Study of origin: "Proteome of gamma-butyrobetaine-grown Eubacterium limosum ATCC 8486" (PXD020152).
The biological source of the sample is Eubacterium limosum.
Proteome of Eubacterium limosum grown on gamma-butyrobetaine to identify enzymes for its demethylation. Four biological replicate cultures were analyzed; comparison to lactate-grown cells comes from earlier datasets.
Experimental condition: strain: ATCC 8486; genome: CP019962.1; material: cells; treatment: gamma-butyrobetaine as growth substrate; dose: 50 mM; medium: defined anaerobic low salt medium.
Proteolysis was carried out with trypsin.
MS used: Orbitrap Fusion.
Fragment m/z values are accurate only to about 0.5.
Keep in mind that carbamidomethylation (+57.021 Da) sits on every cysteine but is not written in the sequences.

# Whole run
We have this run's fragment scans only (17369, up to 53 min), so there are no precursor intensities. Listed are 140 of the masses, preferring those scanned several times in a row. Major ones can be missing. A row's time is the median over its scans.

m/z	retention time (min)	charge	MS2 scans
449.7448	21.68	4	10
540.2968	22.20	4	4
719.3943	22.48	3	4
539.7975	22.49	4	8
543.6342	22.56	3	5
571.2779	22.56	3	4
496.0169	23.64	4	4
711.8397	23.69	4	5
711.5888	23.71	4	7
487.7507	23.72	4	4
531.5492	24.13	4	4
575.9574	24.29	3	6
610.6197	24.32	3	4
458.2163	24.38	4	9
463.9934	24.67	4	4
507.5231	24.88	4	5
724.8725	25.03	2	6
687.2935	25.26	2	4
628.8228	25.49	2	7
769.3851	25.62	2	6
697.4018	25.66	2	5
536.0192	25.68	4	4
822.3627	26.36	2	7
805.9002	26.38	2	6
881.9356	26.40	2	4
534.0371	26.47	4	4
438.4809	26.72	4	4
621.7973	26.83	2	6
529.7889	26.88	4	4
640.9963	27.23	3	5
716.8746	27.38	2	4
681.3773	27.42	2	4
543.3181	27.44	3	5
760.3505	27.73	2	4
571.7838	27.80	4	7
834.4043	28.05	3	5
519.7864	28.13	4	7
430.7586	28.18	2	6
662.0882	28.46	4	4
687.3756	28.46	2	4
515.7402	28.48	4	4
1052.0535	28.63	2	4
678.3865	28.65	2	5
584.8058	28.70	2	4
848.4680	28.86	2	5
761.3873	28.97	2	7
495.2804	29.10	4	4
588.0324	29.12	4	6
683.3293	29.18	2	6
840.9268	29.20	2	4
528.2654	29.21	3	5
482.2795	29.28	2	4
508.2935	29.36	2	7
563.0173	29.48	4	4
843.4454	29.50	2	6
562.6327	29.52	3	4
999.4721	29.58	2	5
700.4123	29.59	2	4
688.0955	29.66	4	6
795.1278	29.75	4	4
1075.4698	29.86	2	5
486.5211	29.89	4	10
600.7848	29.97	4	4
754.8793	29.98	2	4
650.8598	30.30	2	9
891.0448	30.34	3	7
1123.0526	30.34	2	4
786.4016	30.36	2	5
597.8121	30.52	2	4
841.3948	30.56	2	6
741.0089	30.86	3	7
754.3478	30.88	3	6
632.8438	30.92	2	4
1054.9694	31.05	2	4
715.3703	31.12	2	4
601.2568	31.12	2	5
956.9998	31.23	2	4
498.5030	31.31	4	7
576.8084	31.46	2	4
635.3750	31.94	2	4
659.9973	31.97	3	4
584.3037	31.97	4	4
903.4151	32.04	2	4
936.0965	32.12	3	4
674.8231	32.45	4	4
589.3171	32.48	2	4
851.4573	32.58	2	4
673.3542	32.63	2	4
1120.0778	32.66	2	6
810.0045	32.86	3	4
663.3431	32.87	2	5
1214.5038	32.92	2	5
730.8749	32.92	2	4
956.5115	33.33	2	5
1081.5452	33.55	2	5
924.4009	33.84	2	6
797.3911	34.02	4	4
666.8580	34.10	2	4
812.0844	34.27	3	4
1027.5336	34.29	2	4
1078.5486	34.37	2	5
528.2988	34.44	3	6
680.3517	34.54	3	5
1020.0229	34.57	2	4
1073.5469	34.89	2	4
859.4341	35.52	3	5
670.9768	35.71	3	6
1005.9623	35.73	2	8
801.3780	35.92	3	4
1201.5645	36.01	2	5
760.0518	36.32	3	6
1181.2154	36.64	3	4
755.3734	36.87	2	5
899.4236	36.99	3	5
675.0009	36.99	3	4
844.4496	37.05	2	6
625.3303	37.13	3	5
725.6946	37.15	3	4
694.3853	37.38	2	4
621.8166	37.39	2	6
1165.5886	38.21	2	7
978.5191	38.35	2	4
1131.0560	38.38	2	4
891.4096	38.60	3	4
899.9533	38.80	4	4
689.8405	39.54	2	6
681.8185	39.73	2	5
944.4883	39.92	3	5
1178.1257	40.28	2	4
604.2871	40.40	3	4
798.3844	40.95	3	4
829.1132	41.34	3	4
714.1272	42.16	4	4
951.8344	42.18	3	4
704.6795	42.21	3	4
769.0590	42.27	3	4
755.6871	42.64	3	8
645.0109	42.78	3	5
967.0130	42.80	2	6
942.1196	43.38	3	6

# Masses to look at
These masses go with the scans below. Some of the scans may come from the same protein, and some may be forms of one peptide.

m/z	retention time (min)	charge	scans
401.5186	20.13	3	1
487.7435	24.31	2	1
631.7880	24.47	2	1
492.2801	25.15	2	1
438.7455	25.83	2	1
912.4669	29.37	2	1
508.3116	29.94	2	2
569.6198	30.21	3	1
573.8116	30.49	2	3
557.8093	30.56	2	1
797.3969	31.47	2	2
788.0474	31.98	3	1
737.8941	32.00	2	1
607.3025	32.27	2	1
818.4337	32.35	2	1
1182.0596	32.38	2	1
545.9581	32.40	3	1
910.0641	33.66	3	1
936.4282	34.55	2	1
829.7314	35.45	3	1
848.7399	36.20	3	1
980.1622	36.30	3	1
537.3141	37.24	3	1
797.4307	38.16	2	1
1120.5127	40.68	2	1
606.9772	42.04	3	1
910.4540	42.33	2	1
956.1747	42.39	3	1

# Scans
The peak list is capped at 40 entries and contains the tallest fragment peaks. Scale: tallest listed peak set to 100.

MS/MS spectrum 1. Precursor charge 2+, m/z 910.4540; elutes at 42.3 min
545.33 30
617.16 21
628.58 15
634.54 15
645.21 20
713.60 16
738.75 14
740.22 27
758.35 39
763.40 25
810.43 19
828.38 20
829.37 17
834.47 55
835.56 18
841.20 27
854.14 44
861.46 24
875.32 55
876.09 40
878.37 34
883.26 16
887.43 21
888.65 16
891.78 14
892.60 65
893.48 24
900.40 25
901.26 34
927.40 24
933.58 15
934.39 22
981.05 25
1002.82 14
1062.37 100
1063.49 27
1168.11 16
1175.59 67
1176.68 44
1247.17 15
Plausible peptides:
1. VTN(deam)DDVIEVAEMVLSGK [medium, 80%]
Ion assignments: b6 645.21; b7 758.35; y7 763.40; y15++ 810.43; y8 834.47; y8 M+1 835.56; b8 887.43; precursor-H2O++ 901.26; y9 933.58; y10 1062.37; y10 M+1 1063.49; y11 1175.59; y11 M+1 1176.68

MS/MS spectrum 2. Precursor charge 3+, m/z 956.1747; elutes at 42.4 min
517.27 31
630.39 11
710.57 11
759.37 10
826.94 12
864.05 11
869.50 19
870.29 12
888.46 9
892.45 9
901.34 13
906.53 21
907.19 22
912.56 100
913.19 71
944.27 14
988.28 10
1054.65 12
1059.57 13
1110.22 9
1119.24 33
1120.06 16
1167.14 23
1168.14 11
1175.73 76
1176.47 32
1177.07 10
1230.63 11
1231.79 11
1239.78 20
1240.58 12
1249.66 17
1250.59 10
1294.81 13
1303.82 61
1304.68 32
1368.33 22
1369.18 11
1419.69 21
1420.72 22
Plausible peptides:
1. QNLPVNLIANATGLSETEIEELKQEL [fairly high, 90%]
Ion assignments: y4 517.27; y5 630.39; b14++ 710.57; y6 759.37; y7 888.46; b8 892.45; y18++ 988.28; b20++ 1054.65; b10-H2O 1059.57; b21-H2O++ 1110.22; b21++ 1119.24; b22++ 1175.73; b23-H2O++ 1230.63; b23++ 1239.78; b12 1249.66; b12 M+1 1250.59; b24-H2O++ 1294.81; b24++ 1303.82; b25++ 1368.33; b14 1419.69; b14 M+1 1420.72

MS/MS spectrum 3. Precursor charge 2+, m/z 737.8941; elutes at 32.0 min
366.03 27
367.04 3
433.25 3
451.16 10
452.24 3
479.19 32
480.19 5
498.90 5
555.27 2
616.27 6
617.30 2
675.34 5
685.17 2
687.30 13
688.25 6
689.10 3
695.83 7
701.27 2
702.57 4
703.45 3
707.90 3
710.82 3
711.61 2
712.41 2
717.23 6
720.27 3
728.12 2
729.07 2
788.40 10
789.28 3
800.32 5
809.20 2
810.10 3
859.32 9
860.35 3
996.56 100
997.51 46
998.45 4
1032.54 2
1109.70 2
Plausible peptides:
1. SDYIPVIAPIGSDK [fairly high, 90%]
Ion assignments: b3 366.03; b3 M+1 367.04; a4 451.16; b4 479.19; b4 M+1 480.19; y10++ 498.90; y11++ 555.27; y6 616.27; y6 M+1 617.30; b6 675.34; y7 687.30; y7 M+1 688.25; b7 788.40; b7 M+1 789.28; y8 800.32; b8 859.32; b8 M+1 860.35; y10 996.56; y10 M+1 997.51

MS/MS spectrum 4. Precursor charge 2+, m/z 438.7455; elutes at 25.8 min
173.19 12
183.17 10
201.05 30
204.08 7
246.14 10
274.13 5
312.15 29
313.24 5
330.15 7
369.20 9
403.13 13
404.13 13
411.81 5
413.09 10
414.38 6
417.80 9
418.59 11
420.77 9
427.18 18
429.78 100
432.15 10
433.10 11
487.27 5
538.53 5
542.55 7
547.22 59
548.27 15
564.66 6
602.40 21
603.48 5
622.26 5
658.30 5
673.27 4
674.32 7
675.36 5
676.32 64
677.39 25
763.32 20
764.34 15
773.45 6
Plausible peptides:
1. LSEPFVGK [high, 99%]
Ion assignments: a2 173.19; b2-H2O 183.17; b2 201.05; y2 204.08; y5++ 274.13; b3-H2O 312.15; b3 330.15; b4 427.18; precursor-H2O++ 429.78; y5 547.22; y5 M+1 548.27; y6-H2O 658.30; b6 673.27; y6 676.32; y6 M+1 677.39; y7 763.32

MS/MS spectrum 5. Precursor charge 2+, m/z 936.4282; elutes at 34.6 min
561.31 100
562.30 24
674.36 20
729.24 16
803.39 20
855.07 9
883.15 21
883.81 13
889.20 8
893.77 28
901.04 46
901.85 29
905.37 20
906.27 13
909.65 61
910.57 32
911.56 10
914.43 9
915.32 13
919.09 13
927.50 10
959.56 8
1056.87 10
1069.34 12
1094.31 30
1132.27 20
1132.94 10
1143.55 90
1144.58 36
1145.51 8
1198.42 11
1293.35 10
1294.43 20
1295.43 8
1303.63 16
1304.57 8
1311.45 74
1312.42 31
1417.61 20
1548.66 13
Plausible peptides:
1. YCMNCPSGVEIPGLFK [high, 99%]
Ion assignments: y5 561.31; y5 M+1 562.30; y6 674.36; b5 729.24; y7 803.39; y15++ 855.07; precursor-H2O++ 927.50; y9 959.56; b9 1069.34; y11 1143.55; y11 M+1 1144.58; b10 1198.42; b11-H2O 1293.35; b11-NH3 1294.43; b11-NH3 M+1 1295.43; y12 1303.63; y12 M+1 1304.57; b11 1311.45; b11 M+1 1312.42; y13 1417.61; y14 1548.66

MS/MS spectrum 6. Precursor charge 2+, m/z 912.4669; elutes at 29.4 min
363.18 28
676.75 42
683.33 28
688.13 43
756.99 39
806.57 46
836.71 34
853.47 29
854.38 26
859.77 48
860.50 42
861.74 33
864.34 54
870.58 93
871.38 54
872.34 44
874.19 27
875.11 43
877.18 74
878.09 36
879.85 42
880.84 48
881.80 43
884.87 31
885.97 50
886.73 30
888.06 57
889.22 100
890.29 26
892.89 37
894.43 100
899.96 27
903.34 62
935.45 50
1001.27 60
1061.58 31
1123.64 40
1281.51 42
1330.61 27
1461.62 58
Plausible peptides:
1. VIVACGTGMATSSIISEK [high, 99%]
Ion assignments: y3 363.18; b7-H2O 683.33; y15++ 756.99; y16++ 806.57; y8 864.34; b9 889.22; b9 M+1 890.29; precursor-H2O++ 903.34; y9 935.45; y11 1123.64; y13 1281.51; b14-H2O 1330.61; b15 1461.62

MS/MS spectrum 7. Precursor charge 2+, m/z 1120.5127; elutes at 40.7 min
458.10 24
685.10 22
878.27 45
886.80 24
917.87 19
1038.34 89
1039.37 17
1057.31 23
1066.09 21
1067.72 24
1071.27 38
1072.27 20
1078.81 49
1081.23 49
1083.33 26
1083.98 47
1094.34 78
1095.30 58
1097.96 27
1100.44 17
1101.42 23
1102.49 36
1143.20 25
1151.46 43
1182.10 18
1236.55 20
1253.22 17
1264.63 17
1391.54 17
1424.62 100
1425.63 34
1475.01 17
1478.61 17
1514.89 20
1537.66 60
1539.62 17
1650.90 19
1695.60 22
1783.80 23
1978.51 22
Plausible peptides:
1. TEDDEILCIICGEFSPVDK [high, 99%]
Ion assignments: y4 458.10; b6-H2O 685.10; y8 878.27; y9 1038.34; y9 M+1 1039.37; b9-H2O 1071.27; b9-H2O M+1 1072.27; y10 1151.46; y11 1264.63; a12 1391.54; y12 1424.62; y12 M+1 1425.63; y13 1537.66; y14 1650.90; b14 1695.60

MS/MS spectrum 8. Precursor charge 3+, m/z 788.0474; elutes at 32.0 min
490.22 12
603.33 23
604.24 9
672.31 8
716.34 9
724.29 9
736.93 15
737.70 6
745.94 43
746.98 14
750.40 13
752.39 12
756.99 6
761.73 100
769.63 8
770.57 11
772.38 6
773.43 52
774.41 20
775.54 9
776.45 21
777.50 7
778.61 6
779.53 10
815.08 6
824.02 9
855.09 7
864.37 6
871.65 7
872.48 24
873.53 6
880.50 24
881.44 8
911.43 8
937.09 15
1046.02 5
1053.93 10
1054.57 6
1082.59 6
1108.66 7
Plausible peptides:
1. VLTDENSTNTGDNEVGIIDDLK [fairly high, 90%]
Ion assignments: y4 490.22; y5 603.33; y5 M+1 604.24; b6 672.31; y6 716.34; b14-H2O++ 736.93; b14++ 745.94; y7 773.43; y7 M+1 774.41; b16++ 824.02; y8 872.48; y8 M+1 873.53; b17++ 880.50; b18++ 937.09; b21++ 1108.66

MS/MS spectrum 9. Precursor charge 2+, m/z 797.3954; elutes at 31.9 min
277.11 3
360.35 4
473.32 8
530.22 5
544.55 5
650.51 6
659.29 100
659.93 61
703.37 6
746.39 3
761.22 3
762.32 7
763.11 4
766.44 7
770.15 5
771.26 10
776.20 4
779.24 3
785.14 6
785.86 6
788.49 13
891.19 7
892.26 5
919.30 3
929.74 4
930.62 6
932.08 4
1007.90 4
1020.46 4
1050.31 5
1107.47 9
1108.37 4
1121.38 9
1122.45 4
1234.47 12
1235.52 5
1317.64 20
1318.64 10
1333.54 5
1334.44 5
Plausible peptides:
1. FEPLSESEMALVNK [high, 99%]
Ion assignments: b2 277.11; y3 360.35; y4 473.32; y12++ 659.29; b6 703.37; a7 762.32; precursor-H2O++ 788.49; b8 919.30; y9 1020.46; b9 1050.31; y10 1107.47; y10 M+1 1108.37; b10 1121.38; b10 M+1 1122.45; b11 1234.47; b11 M+1 1235.52; y12 1317.64; y12 M+1 1318.64; b12 1333.54; b12 M+1 1334.44

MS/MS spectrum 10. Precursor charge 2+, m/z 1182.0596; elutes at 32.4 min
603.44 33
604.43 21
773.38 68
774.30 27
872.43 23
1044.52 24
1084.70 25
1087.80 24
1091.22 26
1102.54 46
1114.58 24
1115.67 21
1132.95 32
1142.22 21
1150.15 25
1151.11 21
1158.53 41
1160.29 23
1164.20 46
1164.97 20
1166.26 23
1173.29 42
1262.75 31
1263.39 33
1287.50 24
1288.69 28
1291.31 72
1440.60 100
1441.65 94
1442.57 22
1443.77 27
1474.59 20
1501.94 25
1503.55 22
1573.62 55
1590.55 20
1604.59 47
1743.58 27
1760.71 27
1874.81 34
Relative to scan 8, this peptide measures about 0.98 Da heavier. The peaks in common include scan 8's y5, y7 and y8.
Plausible peptides:
1. VLTDENSTN(deam)TGDNEVGIIDDLK [medium, 70%]
2. VLTDENSTNTGDN(deam)EVGIIDDLK [very low, 10%]
The doubt is over which residue is modified.
Ion assignments, taking the likeliest candidate: y5 603.44; y7 773.38; y7 M+1 774.30; y8 872.43; y21++ 1132.95; precursor-H2O++ 1173.29; y12 1287.50; b14-NH3 1474.59; y14 1503.55; b15-NH3 1573.62; b15 1590.55; y15 1604.59; b17-NH3 1743.58; b17 1760.71

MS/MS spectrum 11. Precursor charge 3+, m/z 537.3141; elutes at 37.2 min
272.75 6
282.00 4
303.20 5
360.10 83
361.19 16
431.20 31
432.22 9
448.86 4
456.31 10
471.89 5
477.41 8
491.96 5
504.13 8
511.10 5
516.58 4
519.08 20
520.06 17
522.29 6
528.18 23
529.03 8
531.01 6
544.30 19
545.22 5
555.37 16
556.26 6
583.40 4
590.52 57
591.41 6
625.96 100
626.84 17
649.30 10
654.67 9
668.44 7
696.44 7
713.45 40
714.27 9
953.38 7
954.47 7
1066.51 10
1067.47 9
Plausible peptides:
1. ALEAAVIDLGIIAGQR [high, 99%]
Ion assignments: y5++ 272.75; y2 303.20; y3 360.10; y3 M+1 361.19; y4 431.20; y4 M+1 432.22; b9++ 448.86; b5 456.31; y9++ 471.89; b10++ 477.41; y10++ 528.18; y5 544.30; y5 M+1 545.22; b6 555.37; b6 M+1 556.26; b12++ 590.52; b13++ 625.96; y13++ 649.30; b14++ 654.67; b7 668.44; y7-H2O 696.44; y14++ 713.45; b10 953.38; b11 1066.51

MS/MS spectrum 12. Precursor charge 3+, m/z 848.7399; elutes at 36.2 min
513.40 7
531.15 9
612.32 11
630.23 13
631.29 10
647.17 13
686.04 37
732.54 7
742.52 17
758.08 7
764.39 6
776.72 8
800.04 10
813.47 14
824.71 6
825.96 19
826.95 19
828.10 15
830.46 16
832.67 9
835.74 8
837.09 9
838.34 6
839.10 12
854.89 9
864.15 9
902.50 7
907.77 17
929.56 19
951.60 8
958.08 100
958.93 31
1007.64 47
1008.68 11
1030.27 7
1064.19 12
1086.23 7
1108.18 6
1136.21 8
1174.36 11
Plausible peptides:
1. DSAGSLVGMQDLPHYADAALDLER [fairly high, 90%]
Ion assignments: b6 531.15; b7-H2O 612.32; b7 630.23; y12++ 686.04; y13++ 742.52; y14++ 800.04; y15-H2O++ 854.89; y15++ 864.15; y8 902.50; y16++ 929.56; y17++ 958.08; y18++ 1007.64; y19++ 1064.19; y21++ 1136.21; b12 1174.36

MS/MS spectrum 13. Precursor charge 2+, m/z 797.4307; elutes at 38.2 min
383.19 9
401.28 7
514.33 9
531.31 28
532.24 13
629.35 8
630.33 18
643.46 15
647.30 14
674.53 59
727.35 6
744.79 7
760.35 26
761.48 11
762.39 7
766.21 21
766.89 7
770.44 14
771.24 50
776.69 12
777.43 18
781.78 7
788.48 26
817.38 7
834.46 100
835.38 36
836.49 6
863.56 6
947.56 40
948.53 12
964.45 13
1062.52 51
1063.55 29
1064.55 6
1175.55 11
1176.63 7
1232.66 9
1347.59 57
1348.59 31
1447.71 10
Plausible peptides:
1. FVN(deam)GLDIGFVGDIVK [high, 98%]
Ion assignments: b4-H2O 401.28; b5-H2O or y5-NH3 514.33; y5 531.31; b5 532.24; b6-H2O 629.35; y6 630.33; b6 647.30; y13++ 674.53; b7 760.35; b7 M+1 761.48; y7 777.43; precursor-H2O++ 788.48; y8 834.46; y8 M+1 835.38; y9 947.56; y9 M+1 948.53; b9 964.45; y10 1062.52; b10 1063.55; b10 M+1 1064.55; y11 1175.55; y11 M+1 1176.63; y12 1232.66; y13 1347.59; b14 1447.71

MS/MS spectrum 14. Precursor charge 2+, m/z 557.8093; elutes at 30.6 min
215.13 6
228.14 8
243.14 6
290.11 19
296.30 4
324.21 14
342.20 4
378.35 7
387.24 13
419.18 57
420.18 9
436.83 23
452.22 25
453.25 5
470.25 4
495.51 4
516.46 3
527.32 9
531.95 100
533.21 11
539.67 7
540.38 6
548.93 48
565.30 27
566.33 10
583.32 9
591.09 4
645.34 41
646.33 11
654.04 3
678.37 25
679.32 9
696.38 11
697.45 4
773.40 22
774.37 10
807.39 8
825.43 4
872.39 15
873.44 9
Plausible peptides:
1. EIVQLLEDR [high, 99%]
Ion assignments: a2 215.13; b2 243.14; y2 290.11; b3-H2O 324.21; b3 342.20; y6-H2O++ 378.35; y6++ 387.24; y3 419.18; y3 M+1 420.18; y7++ 436.83; b4-H2O 452.22; b4 470.25; precursor-H2O++ 548.93; b5-H2O 565.30; b5 583.32; y5 645.34; y5 M+1 646.33; b6-H2O 678.37; b6-H2O M+1 679.32; b6 696.38; b6 M+1 697.45; y6 773.40; y6 M+1 774.37; b7-H2O 807.39; b7 825.43; y7 872.39; y7 M+1 873.44

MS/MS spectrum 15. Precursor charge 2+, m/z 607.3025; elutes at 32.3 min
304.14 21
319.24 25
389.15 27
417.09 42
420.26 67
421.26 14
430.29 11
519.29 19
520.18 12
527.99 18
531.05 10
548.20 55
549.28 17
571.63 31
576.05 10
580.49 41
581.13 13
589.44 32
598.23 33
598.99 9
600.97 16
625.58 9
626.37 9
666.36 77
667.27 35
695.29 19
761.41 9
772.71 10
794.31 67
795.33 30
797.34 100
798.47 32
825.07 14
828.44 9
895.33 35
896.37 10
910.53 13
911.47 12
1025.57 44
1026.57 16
Plausible peptides:
1. GMDIMFVTTAK [high, 99%]
Ion assignments: b3 304.14; y3 319.24; a4 389.15; b4 417.09; y4 420.26; y4 M+1 421.26; y5 519.29; b5 548.20; b5 M+1 549.28; precursor-H2O++ 598.23; y6 666.36; y6 M+1 667.27; b6 695.29; b7 794.31; b7 M+1 795.33; y7 797.34; y7 M+1 798.47; b8 895.33; b8 M+1 896.37; y8 910.53; y9 1025.57; y9 M+1 1026.57

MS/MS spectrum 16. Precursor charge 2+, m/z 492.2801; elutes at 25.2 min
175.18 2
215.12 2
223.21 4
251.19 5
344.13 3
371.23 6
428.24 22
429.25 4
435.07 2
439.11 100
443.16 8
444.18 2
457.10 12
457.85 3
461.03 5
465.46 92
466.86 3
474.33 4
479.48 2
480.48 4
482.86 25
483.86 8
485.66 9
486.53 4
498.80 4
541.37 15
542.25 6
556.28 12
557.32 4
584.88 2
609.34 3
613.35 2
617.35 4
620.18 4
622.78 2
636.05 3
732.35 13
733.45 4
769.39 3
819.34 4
Plausible peptides:
1. VDEVIGPVR [high, 99%]
Ion assignments: y1 175.18; b2 215.12; b3 344.13; y3 371.23; y4 428.24; y4 M+1 429.25; b4 443.16; b4 M+1 444.18; y5 541.37; y5 M+1 542.25; b5 556.28; b5 M+1 557.32; b6 613.35; y7 769.39

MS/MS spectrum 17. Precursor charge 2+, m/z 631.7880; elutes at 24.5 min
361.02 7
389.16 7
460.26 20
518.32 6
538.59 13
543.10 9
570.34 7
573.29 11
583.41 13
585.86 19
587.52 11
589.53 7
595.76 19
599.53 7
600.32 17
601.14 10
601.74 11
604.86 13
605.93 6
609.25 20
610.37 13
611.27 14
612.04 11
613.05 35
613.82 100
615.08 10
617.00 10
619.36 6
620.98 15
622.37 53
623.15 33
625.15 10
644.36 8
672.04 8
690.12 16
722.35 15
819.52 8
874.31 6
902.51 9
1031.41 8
Plausible peptides:
1. CAEEEALAVDR [high, 99%]
Ion assignments: b3 361.02; y3 389.16; y4 460.26; y5 573.29; b5 619.36; precursor-H2O++ 622.37; y6 644.36; b6-H2O 672.04; b6 690.12; b8 874.31; y8 902.51; y9 1031.41

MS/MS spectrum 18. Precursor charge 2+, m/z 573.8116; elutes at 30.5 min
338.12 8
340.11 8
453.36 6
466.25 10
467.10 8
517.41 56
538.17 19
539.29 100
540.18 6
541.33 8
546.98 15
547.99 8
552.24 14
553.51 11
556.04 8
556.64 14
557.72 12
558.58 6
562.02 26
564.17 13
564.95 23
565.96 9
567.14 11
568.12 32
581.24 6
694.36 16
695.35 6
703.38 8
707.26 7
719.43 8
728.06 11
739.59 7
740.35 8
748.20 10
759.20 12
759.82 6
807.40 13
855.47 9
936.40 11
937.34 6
Plausible peptides:
1. LPEILN(deam)QYR [medium, 75%]
2. LPEILNQ(deam)YR [very low, 20%]
The doubt is over which residue is modified.
Ion assignments, taking the likeliest candidate: y2 338.12; b3 340.11; b4 453.36; y3 466.25; y8++ 517.41; y4-NH3 564.17; precursor-H2O++ 564.95; y4 581.24; y5 694.36; y5 M+1 695.35; y6 807.40; y7 936.40; y7 M+1 937.34

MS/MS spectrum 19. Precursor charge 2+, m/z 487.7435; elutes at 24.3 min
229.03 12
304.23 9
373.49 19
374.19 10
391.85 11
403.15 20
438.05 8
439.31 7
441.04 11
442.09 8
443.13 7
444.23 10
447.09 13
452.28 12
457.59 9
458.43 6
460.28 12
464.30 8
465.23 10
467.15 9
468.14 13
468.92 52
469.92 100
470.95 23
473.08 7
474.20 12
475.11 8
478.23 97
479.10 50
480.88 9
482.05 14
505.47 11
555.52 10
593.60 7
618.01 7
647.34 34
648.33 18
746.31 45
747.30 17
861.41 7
Plausible peptides:
1. LDVDEVER [high, 99%]
Ion assignments: b2 229.03; y2 304.23; y3 403.15; y5 647.34; y5 M+1 648.33; y6 746.31; y6 M+1 747.30; y7 861.41

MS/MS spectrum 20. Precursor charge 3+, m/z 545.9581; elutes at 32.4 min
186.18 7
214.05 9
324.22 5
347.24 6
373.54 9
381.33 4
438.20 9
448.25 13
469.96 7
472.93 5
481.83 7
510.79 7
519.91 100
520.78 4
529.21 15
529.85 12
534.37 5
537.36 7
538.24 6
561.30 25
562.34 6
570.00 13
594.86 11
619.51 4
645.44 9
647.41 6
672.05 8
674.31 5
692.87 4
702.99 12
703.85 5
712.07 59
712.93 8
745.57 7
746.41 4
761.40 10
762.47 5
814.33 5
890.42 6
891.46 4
Plausible peptides:
1. NVAAYQVESIITAEK [high, 99%]
Ion assignments: a2 186.18; b2 214.05; y3 347.24; b7++ 373.54; y7++ 381.33; b8++ 438.20; y4 448.25; b9++ 481.83; b10-H2O++ 529.21; y5 561.30; y5 M+1 562.34; b11++ 594.86; b12++ 645.44; b6 647.41; y6 674.31; y13-H2O++ 702.99; y13++ 712.07; b14++ 745.57; y7 or y14++ 761.40; y8 890.42; y8 M+1 891.46

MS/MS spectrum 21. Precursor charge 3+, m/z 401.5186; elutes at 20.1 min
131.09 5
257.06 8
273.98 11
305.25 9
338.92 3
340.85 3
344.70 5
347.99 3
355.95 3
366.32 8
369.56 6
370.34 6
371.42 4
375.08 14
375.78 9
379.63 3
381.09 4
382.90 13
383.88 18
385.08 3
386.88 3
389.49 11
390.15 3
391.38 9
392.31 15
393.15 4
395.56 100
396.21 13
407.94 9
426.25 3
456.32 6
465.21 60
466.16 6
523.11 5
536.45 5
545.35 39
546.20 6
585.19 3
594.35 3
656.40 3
Plausible peptides:
1. LCDGTACHIR [high, 99%]
Ion assignments: b2 or b5++ 273.98; precursor-H2O+++ 395.56; y7++ 407.94; y8++ 465.21; y9++ 545.35; y4 585.19; y5 656.40

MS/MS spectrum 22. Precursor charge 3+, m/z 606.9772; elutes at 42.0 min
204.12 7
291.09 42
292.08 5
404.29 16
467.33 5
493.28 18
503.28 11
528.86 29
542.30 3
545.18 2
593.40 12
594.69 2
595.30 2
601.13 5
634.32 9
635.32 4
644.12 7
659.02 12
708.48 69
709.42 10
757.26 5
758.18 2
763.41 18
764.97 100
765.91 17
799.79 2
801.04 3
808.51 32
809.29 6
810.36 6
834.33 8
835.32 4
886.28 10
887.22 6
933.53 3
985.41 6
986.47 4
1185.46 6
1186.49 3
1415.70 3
Plausible peptides:
1. VTNDDVIEVAEMVLSGK [high, 99%]
Ion assignments: y2 204.12; y3 291.09; y4 404.29; y9++ 467.33; b9++ 493.28; y5 503.28; b10++ 528.86; b5 545.18; b11++ 593.40; precursor-H2O+++ 601.13; y6 634.32; y6 M+1 635.32; b6 644.12; b12++ 659.02; b13++ 708.48; b7 757.26; b7 M+1 758.18; y7 763.41; b14++ 764.97; y15-H2O++ 801.04; b15++ 808.51; y15++ 810.36; y8 834.33; y8 M+1 835.32; b8 886.28; b8 M+1 887.22; y9 933.53; b9 985.41; b9 M+1 986.47; b11 1185.46; b11 M+1 1186.49; b13 1415.70

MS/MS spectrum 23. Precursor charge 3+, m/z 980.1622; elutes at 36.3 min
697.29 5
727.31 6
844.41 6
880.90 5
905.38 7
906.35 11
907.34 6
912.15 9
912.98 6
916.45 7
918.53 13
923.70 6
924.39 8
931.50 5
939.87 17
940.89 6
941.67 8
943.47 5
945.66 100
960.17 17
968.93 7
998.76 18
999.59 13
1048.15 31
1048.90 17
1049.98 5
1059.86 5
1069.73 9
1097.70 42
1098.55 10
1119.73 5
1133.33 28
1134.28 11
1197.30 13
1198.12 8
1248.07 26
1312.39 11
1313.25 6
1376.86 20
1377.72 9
Plausible peptides:
1. SVEETQAVVDAGVYDLGENKVQEFLAK [fairly high, 90%]
Ion assignments: b7-H2O 727.31; b8 844.41; y16++ 905.38; y25+++ 918.53; b9 943.47; y18++ 998.76; y19++ 1048.15; y20++ 1097.70; y21++ 1133.33; y22++ 1197.30; y23++ 1248.07; y24++ 1312.39; y25++ 1376.86

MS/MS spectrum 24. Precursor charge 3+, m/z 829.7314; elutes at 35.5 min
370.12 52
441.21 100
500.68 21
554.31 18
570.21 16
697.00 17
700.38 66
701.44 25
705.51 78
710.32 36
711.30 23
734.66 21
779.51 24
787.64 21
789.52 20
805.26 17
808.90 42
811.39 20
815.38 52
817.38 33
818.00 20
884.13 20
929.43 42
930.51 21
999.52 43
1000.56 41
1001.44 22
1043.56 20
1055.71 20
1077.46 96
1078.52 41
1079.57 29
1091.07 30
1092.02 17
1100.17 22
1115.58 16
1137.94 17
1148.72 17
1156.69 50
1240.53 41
Plausible peptides:
1. LVYLTDTDGVYMDANDPDSIIR isolated at M+1 [high, 99%]
Ion assignments: y9++ 500.68; y6 700.38; y6 M+1 701.44; y12++ 705.51; b14++ 779.51; y7 815.38; y8 929.43; y8 M+1 930.51; y18++ 999.52; b19++ 1043.56; b10 1077.46; b10 M+1 1078.52; b20-H2O++ 1091.07; b20++ 1100.17; y10 1115.58; y20++ 1137.94; b21++ 1156.69; b11 1240.53

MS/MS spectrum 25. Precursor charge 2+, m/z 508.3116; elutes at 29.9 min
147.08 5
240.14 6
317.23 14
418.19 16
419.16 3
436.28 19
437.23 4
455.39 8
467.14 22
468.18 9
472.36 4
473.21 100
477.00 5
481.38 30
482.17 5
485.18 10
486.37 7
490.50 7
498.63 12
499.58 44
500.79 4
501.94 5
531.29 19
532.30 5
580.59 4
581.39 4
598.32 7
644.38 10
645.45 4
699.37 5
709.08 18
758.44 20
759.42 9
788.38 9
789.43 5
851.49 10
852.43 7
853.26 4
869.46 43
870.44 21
Plausible peptides:
1. GSINLITGIK [high, 99%]
Ion assignments: y1 147.08; b3-H2O 240.14; y3 317.23; y4 418.19; y4 M+1 419.16; y8++ 436.28; b5-H2O 467.14; b5 485.18; precursor-H2O++ 499.58; y5 531.29; y5 M+1 532.30; b6-NH3 581.39; b6 598.32; y6 644.38; y6 M+1 645.45; b7 699.37; y7 758.44; y7 M+1 759.42; b9-H2O 851.49; b9 869.46; b9 M+1 870.44

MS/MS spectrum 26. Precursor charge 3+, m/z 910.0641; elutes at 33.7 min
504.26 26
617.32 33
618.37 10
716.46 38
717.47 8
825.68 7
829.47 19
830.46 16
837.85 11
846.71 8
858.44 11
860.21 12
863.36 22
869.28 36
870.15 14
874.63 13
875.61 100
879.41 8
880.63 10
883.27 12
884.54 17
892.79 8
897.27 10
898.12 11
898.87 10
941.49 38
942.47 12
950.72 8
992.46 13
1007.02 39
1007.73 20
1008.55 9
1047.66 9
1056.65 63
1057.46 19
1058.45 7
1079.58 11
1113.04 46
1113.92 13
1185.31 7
Plausible peptides:
1. LSCAYDEMTNADDYSYIVINQDK [fairly high, 90%]
Ion assignments: y4 504.26; y5 617.32; y5 M+1 618.37; y6 716.46; y6 M+1 717.47; b14++ 825.68; y7 829.47; b15++ 869.28; b16-H2O++ 941.49; y8 992.46; b17++ 1007.02; b18-H2O++ 1047.66; b18++ 1056.65; y9 1079.58; b19++ 1113.04; b10 1185.31

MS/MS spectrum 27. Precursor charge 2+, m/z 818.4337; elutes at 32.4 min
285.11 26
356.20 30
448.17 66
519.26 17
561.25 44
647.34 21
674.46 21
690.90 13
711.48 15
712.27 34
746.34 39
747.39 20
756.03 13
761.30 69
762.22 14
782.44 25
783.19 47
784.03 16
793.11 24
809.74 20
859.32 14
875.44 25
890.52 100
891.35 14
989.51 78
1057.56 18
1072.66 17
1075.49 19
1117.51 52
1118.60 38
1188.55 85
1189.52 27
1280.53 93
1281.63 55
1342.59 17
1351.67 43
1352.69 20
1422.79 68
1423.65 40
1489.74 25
Same neutral mass as scan 20, in a different charge state and at about the same time. The peaks in common include that scan's b6, y4, y5, y6, y8 and y13++.
Plausible peptides:
1. NVAAYQVESIITAEK [high, 99%]
Ion assignments: b3 285.11; b4 356.20; y4 448.17; b5 519.26; y5 561.25; b6 647.34; y6 674.46; y13++ 712.27; b7 746.34; b7 M+1 747.39; y7 or y14++ 761.30; b8 875.44; y8 890.52; y8 M+1 891.35; y9 989.51; b10-H2O 1057.56; b10 1075.49; y10 1117.51; y10 M+1 1118.60; b11 1188.55; b11 M+1 1189.52; y11 1280.53; y11 M+1 1281.63; b13-H2O 1342.59; y12 1351.67; y12 M+1 1352.69; y13 1422.79; y13 M+1 1423.65; b14 1489.74

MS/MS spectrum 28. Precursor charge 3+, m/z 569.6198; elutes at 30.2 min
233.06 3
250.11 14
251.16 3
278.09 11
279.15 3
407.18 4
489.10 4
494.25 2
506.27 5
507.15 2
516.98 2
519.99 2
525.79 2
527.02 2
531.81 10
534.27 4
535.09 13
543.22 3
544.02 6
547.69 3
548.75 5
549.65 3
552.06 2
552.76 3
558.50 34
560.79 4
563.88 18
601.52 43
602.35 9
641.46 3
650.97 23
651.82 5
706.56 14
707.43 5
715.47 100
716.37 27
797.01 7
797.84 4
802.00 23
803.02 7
Plausible peptides:
1. NYEVPGKDYFFVTK [high, 99%]
Ion assignments: a2 250.11; b2 278.09; b3 407.18; y4 494.25; b4 506.27; b4 M+1 507.15; y13+++ 531.81; y9++ 552.76; precursor-H2O+++ 563.88; y10++ 601.52; y5 641.46; y11++ 650.97; y12-H2O++ 706.56; y12++ 715.47; y13++ 797.01

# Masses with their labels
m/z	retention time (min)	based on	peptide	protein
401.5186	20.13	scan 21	LCDGTACHIR	NAD(P)H-dependent oxidoreductase subunit E (A0AAC9W4A6)
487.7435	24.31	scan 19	LDVDEVER	argB
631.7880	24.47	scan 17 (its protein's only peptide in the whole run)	CAEEEALAVDR	Class I SAM-dependent methyltransferase (A0ABT5UNS7) (rests on one peptide)
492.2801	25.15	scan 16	VDEVIGPVR	Pyridoxal phosphate homeostasis protein (A0AAC9QUB6)
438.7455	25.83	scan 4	LSEPFVGK	Fe-S oxidoreductase (A0AAC9QUK7)
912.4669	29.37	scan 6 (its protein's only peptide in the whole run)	VIVACGTGMATSSIISEK	PTS galactitol transporter subunit IIB (A0AAC9W3T5) (rests on one peptide)
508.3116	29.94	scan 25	GSINLITGIK	NAD(P)H-dependent oxidoreductase subunit E (A0AAC9W4A6)
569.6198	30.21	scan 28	NYEVPGKDYFFVTK	gmk
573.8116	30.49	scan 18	LPEILN(deam)QYR (site uncertain)	NAD(P)H-dependent oxidoreductase subunit E (A0AAC9W4A6)
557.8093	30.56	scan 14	EIVQLLEDR	argB
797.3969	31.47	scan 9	FEPLSESEMALVNK	Fe-S oxidoreductase (A0AAC9QUK7)
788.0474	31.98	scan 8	VLTDENSTNTGDNEVGIIDDLK	Colicin import membrane protein (A0AAC9W2M7)
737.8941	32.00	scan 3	SDYIPVIAPIGSDK	argB
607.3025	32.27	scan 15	GMDIMFVTTAK	rplE
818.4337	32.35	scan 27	NVAAYQVESIITAEK	gmk
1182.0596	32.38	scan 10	VLTDENSTN(deam)TGDNEVGIIDDLK (uncertain)	Colicin import membrane protein (A0AAC9W2M7), if the peptide is right
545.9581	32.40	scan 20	NVAAYQVESIITAEK	gmk
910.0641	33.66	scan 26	LSCAYDEMTNADDYSYIVINQDK	gmk
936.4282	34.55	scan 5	YCMNCPSGVEIPGLFK	Fe-S oxidoreductase (A0AAC9QUK7)
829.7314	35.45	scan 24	LVYLTDTDGVYMDANDPDSIIR isolated at M+1	argB
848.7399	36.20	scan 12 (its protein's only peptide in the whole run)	DSAGSLVGMQDLPHYADAALDLER	DUF3089 domain-containing protein (A0AAC9QWA6) (rests on one peptide)
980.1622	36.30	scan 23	SVEETQAVVDAGVYDLGENKVQEFLAK	Pyridoxal phosphate homeostasis protein (A0AAC9QUB6)
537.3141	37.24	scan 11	ALEAAVIDLGIIAGQR	rplE
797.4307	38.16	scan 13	FVN(deam)GLDIGFVGDIVK	argB
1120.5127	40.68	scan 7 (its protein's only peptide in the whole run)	TEDDEILCIICGEFSPVDK	Zinc ribbon domain-containing protein (A0AAC9QRV3) (rests on one peptide)
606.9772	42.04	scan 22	VTNDDVIEVAEMVLSGK	argB
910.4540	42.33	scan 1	VTN(deam)DDVIEVAEMVLSGK (uncertain)	argB, if the peptide is right
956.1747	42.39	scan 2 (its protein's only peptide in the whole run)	QNLPVNLIANATGLSETEIEELKQEL	Rpn family recombination-promoting nuclease/putative transposase (A0AAC9QUV7) (rests on one peptide)

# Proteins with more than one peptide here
- Scans 3, 13, 14, 19, 22 and 24: 6 peptides of Acetylglutamate kinase (argB, A0AAC9W4K4). These scans cover residues 94-110, 114-122, 143-157, 169-182, 207-228 and 230-237 of its 298 residues. Scan 1 may belong here too.
- Scans 4, 5 and 9: 3 peptides of Fe-S oxidoreductase (B2M23_10615, A0AAC9QUK7). These scans cover residues 63-70, 269-282 and 300-315 of its 376 residues.
- Scans 11 and 15: 2 peptides of Large ribosomal subunit protein uL5 (rplE, A0AAC9QTC4). These scans cover residues 49-64 and 151-161 of its 179 residues.
- Scans 16 and 23: 2 peptides of Pyridoxal phosphate homeostasis protein (B2M23_09955, A0AAC9QUB6). These scans cover residues 31-66 of its 220 residues.
- Scans 18, 21 and 25: 3 peptides of NAD(P)H-dependent oxidoreductase subunit E (B2M23_16035, A0AAC9W4A6). These scans cover residues 78-97 and 145-153 of its 162 residues.
- Scans 20, 26, 27 and 28: 3 peptides of Guanylate kinase (gmk, A0AAC9QUD7). These scans cover residues 53-66 and 157-194 of its 210 residues.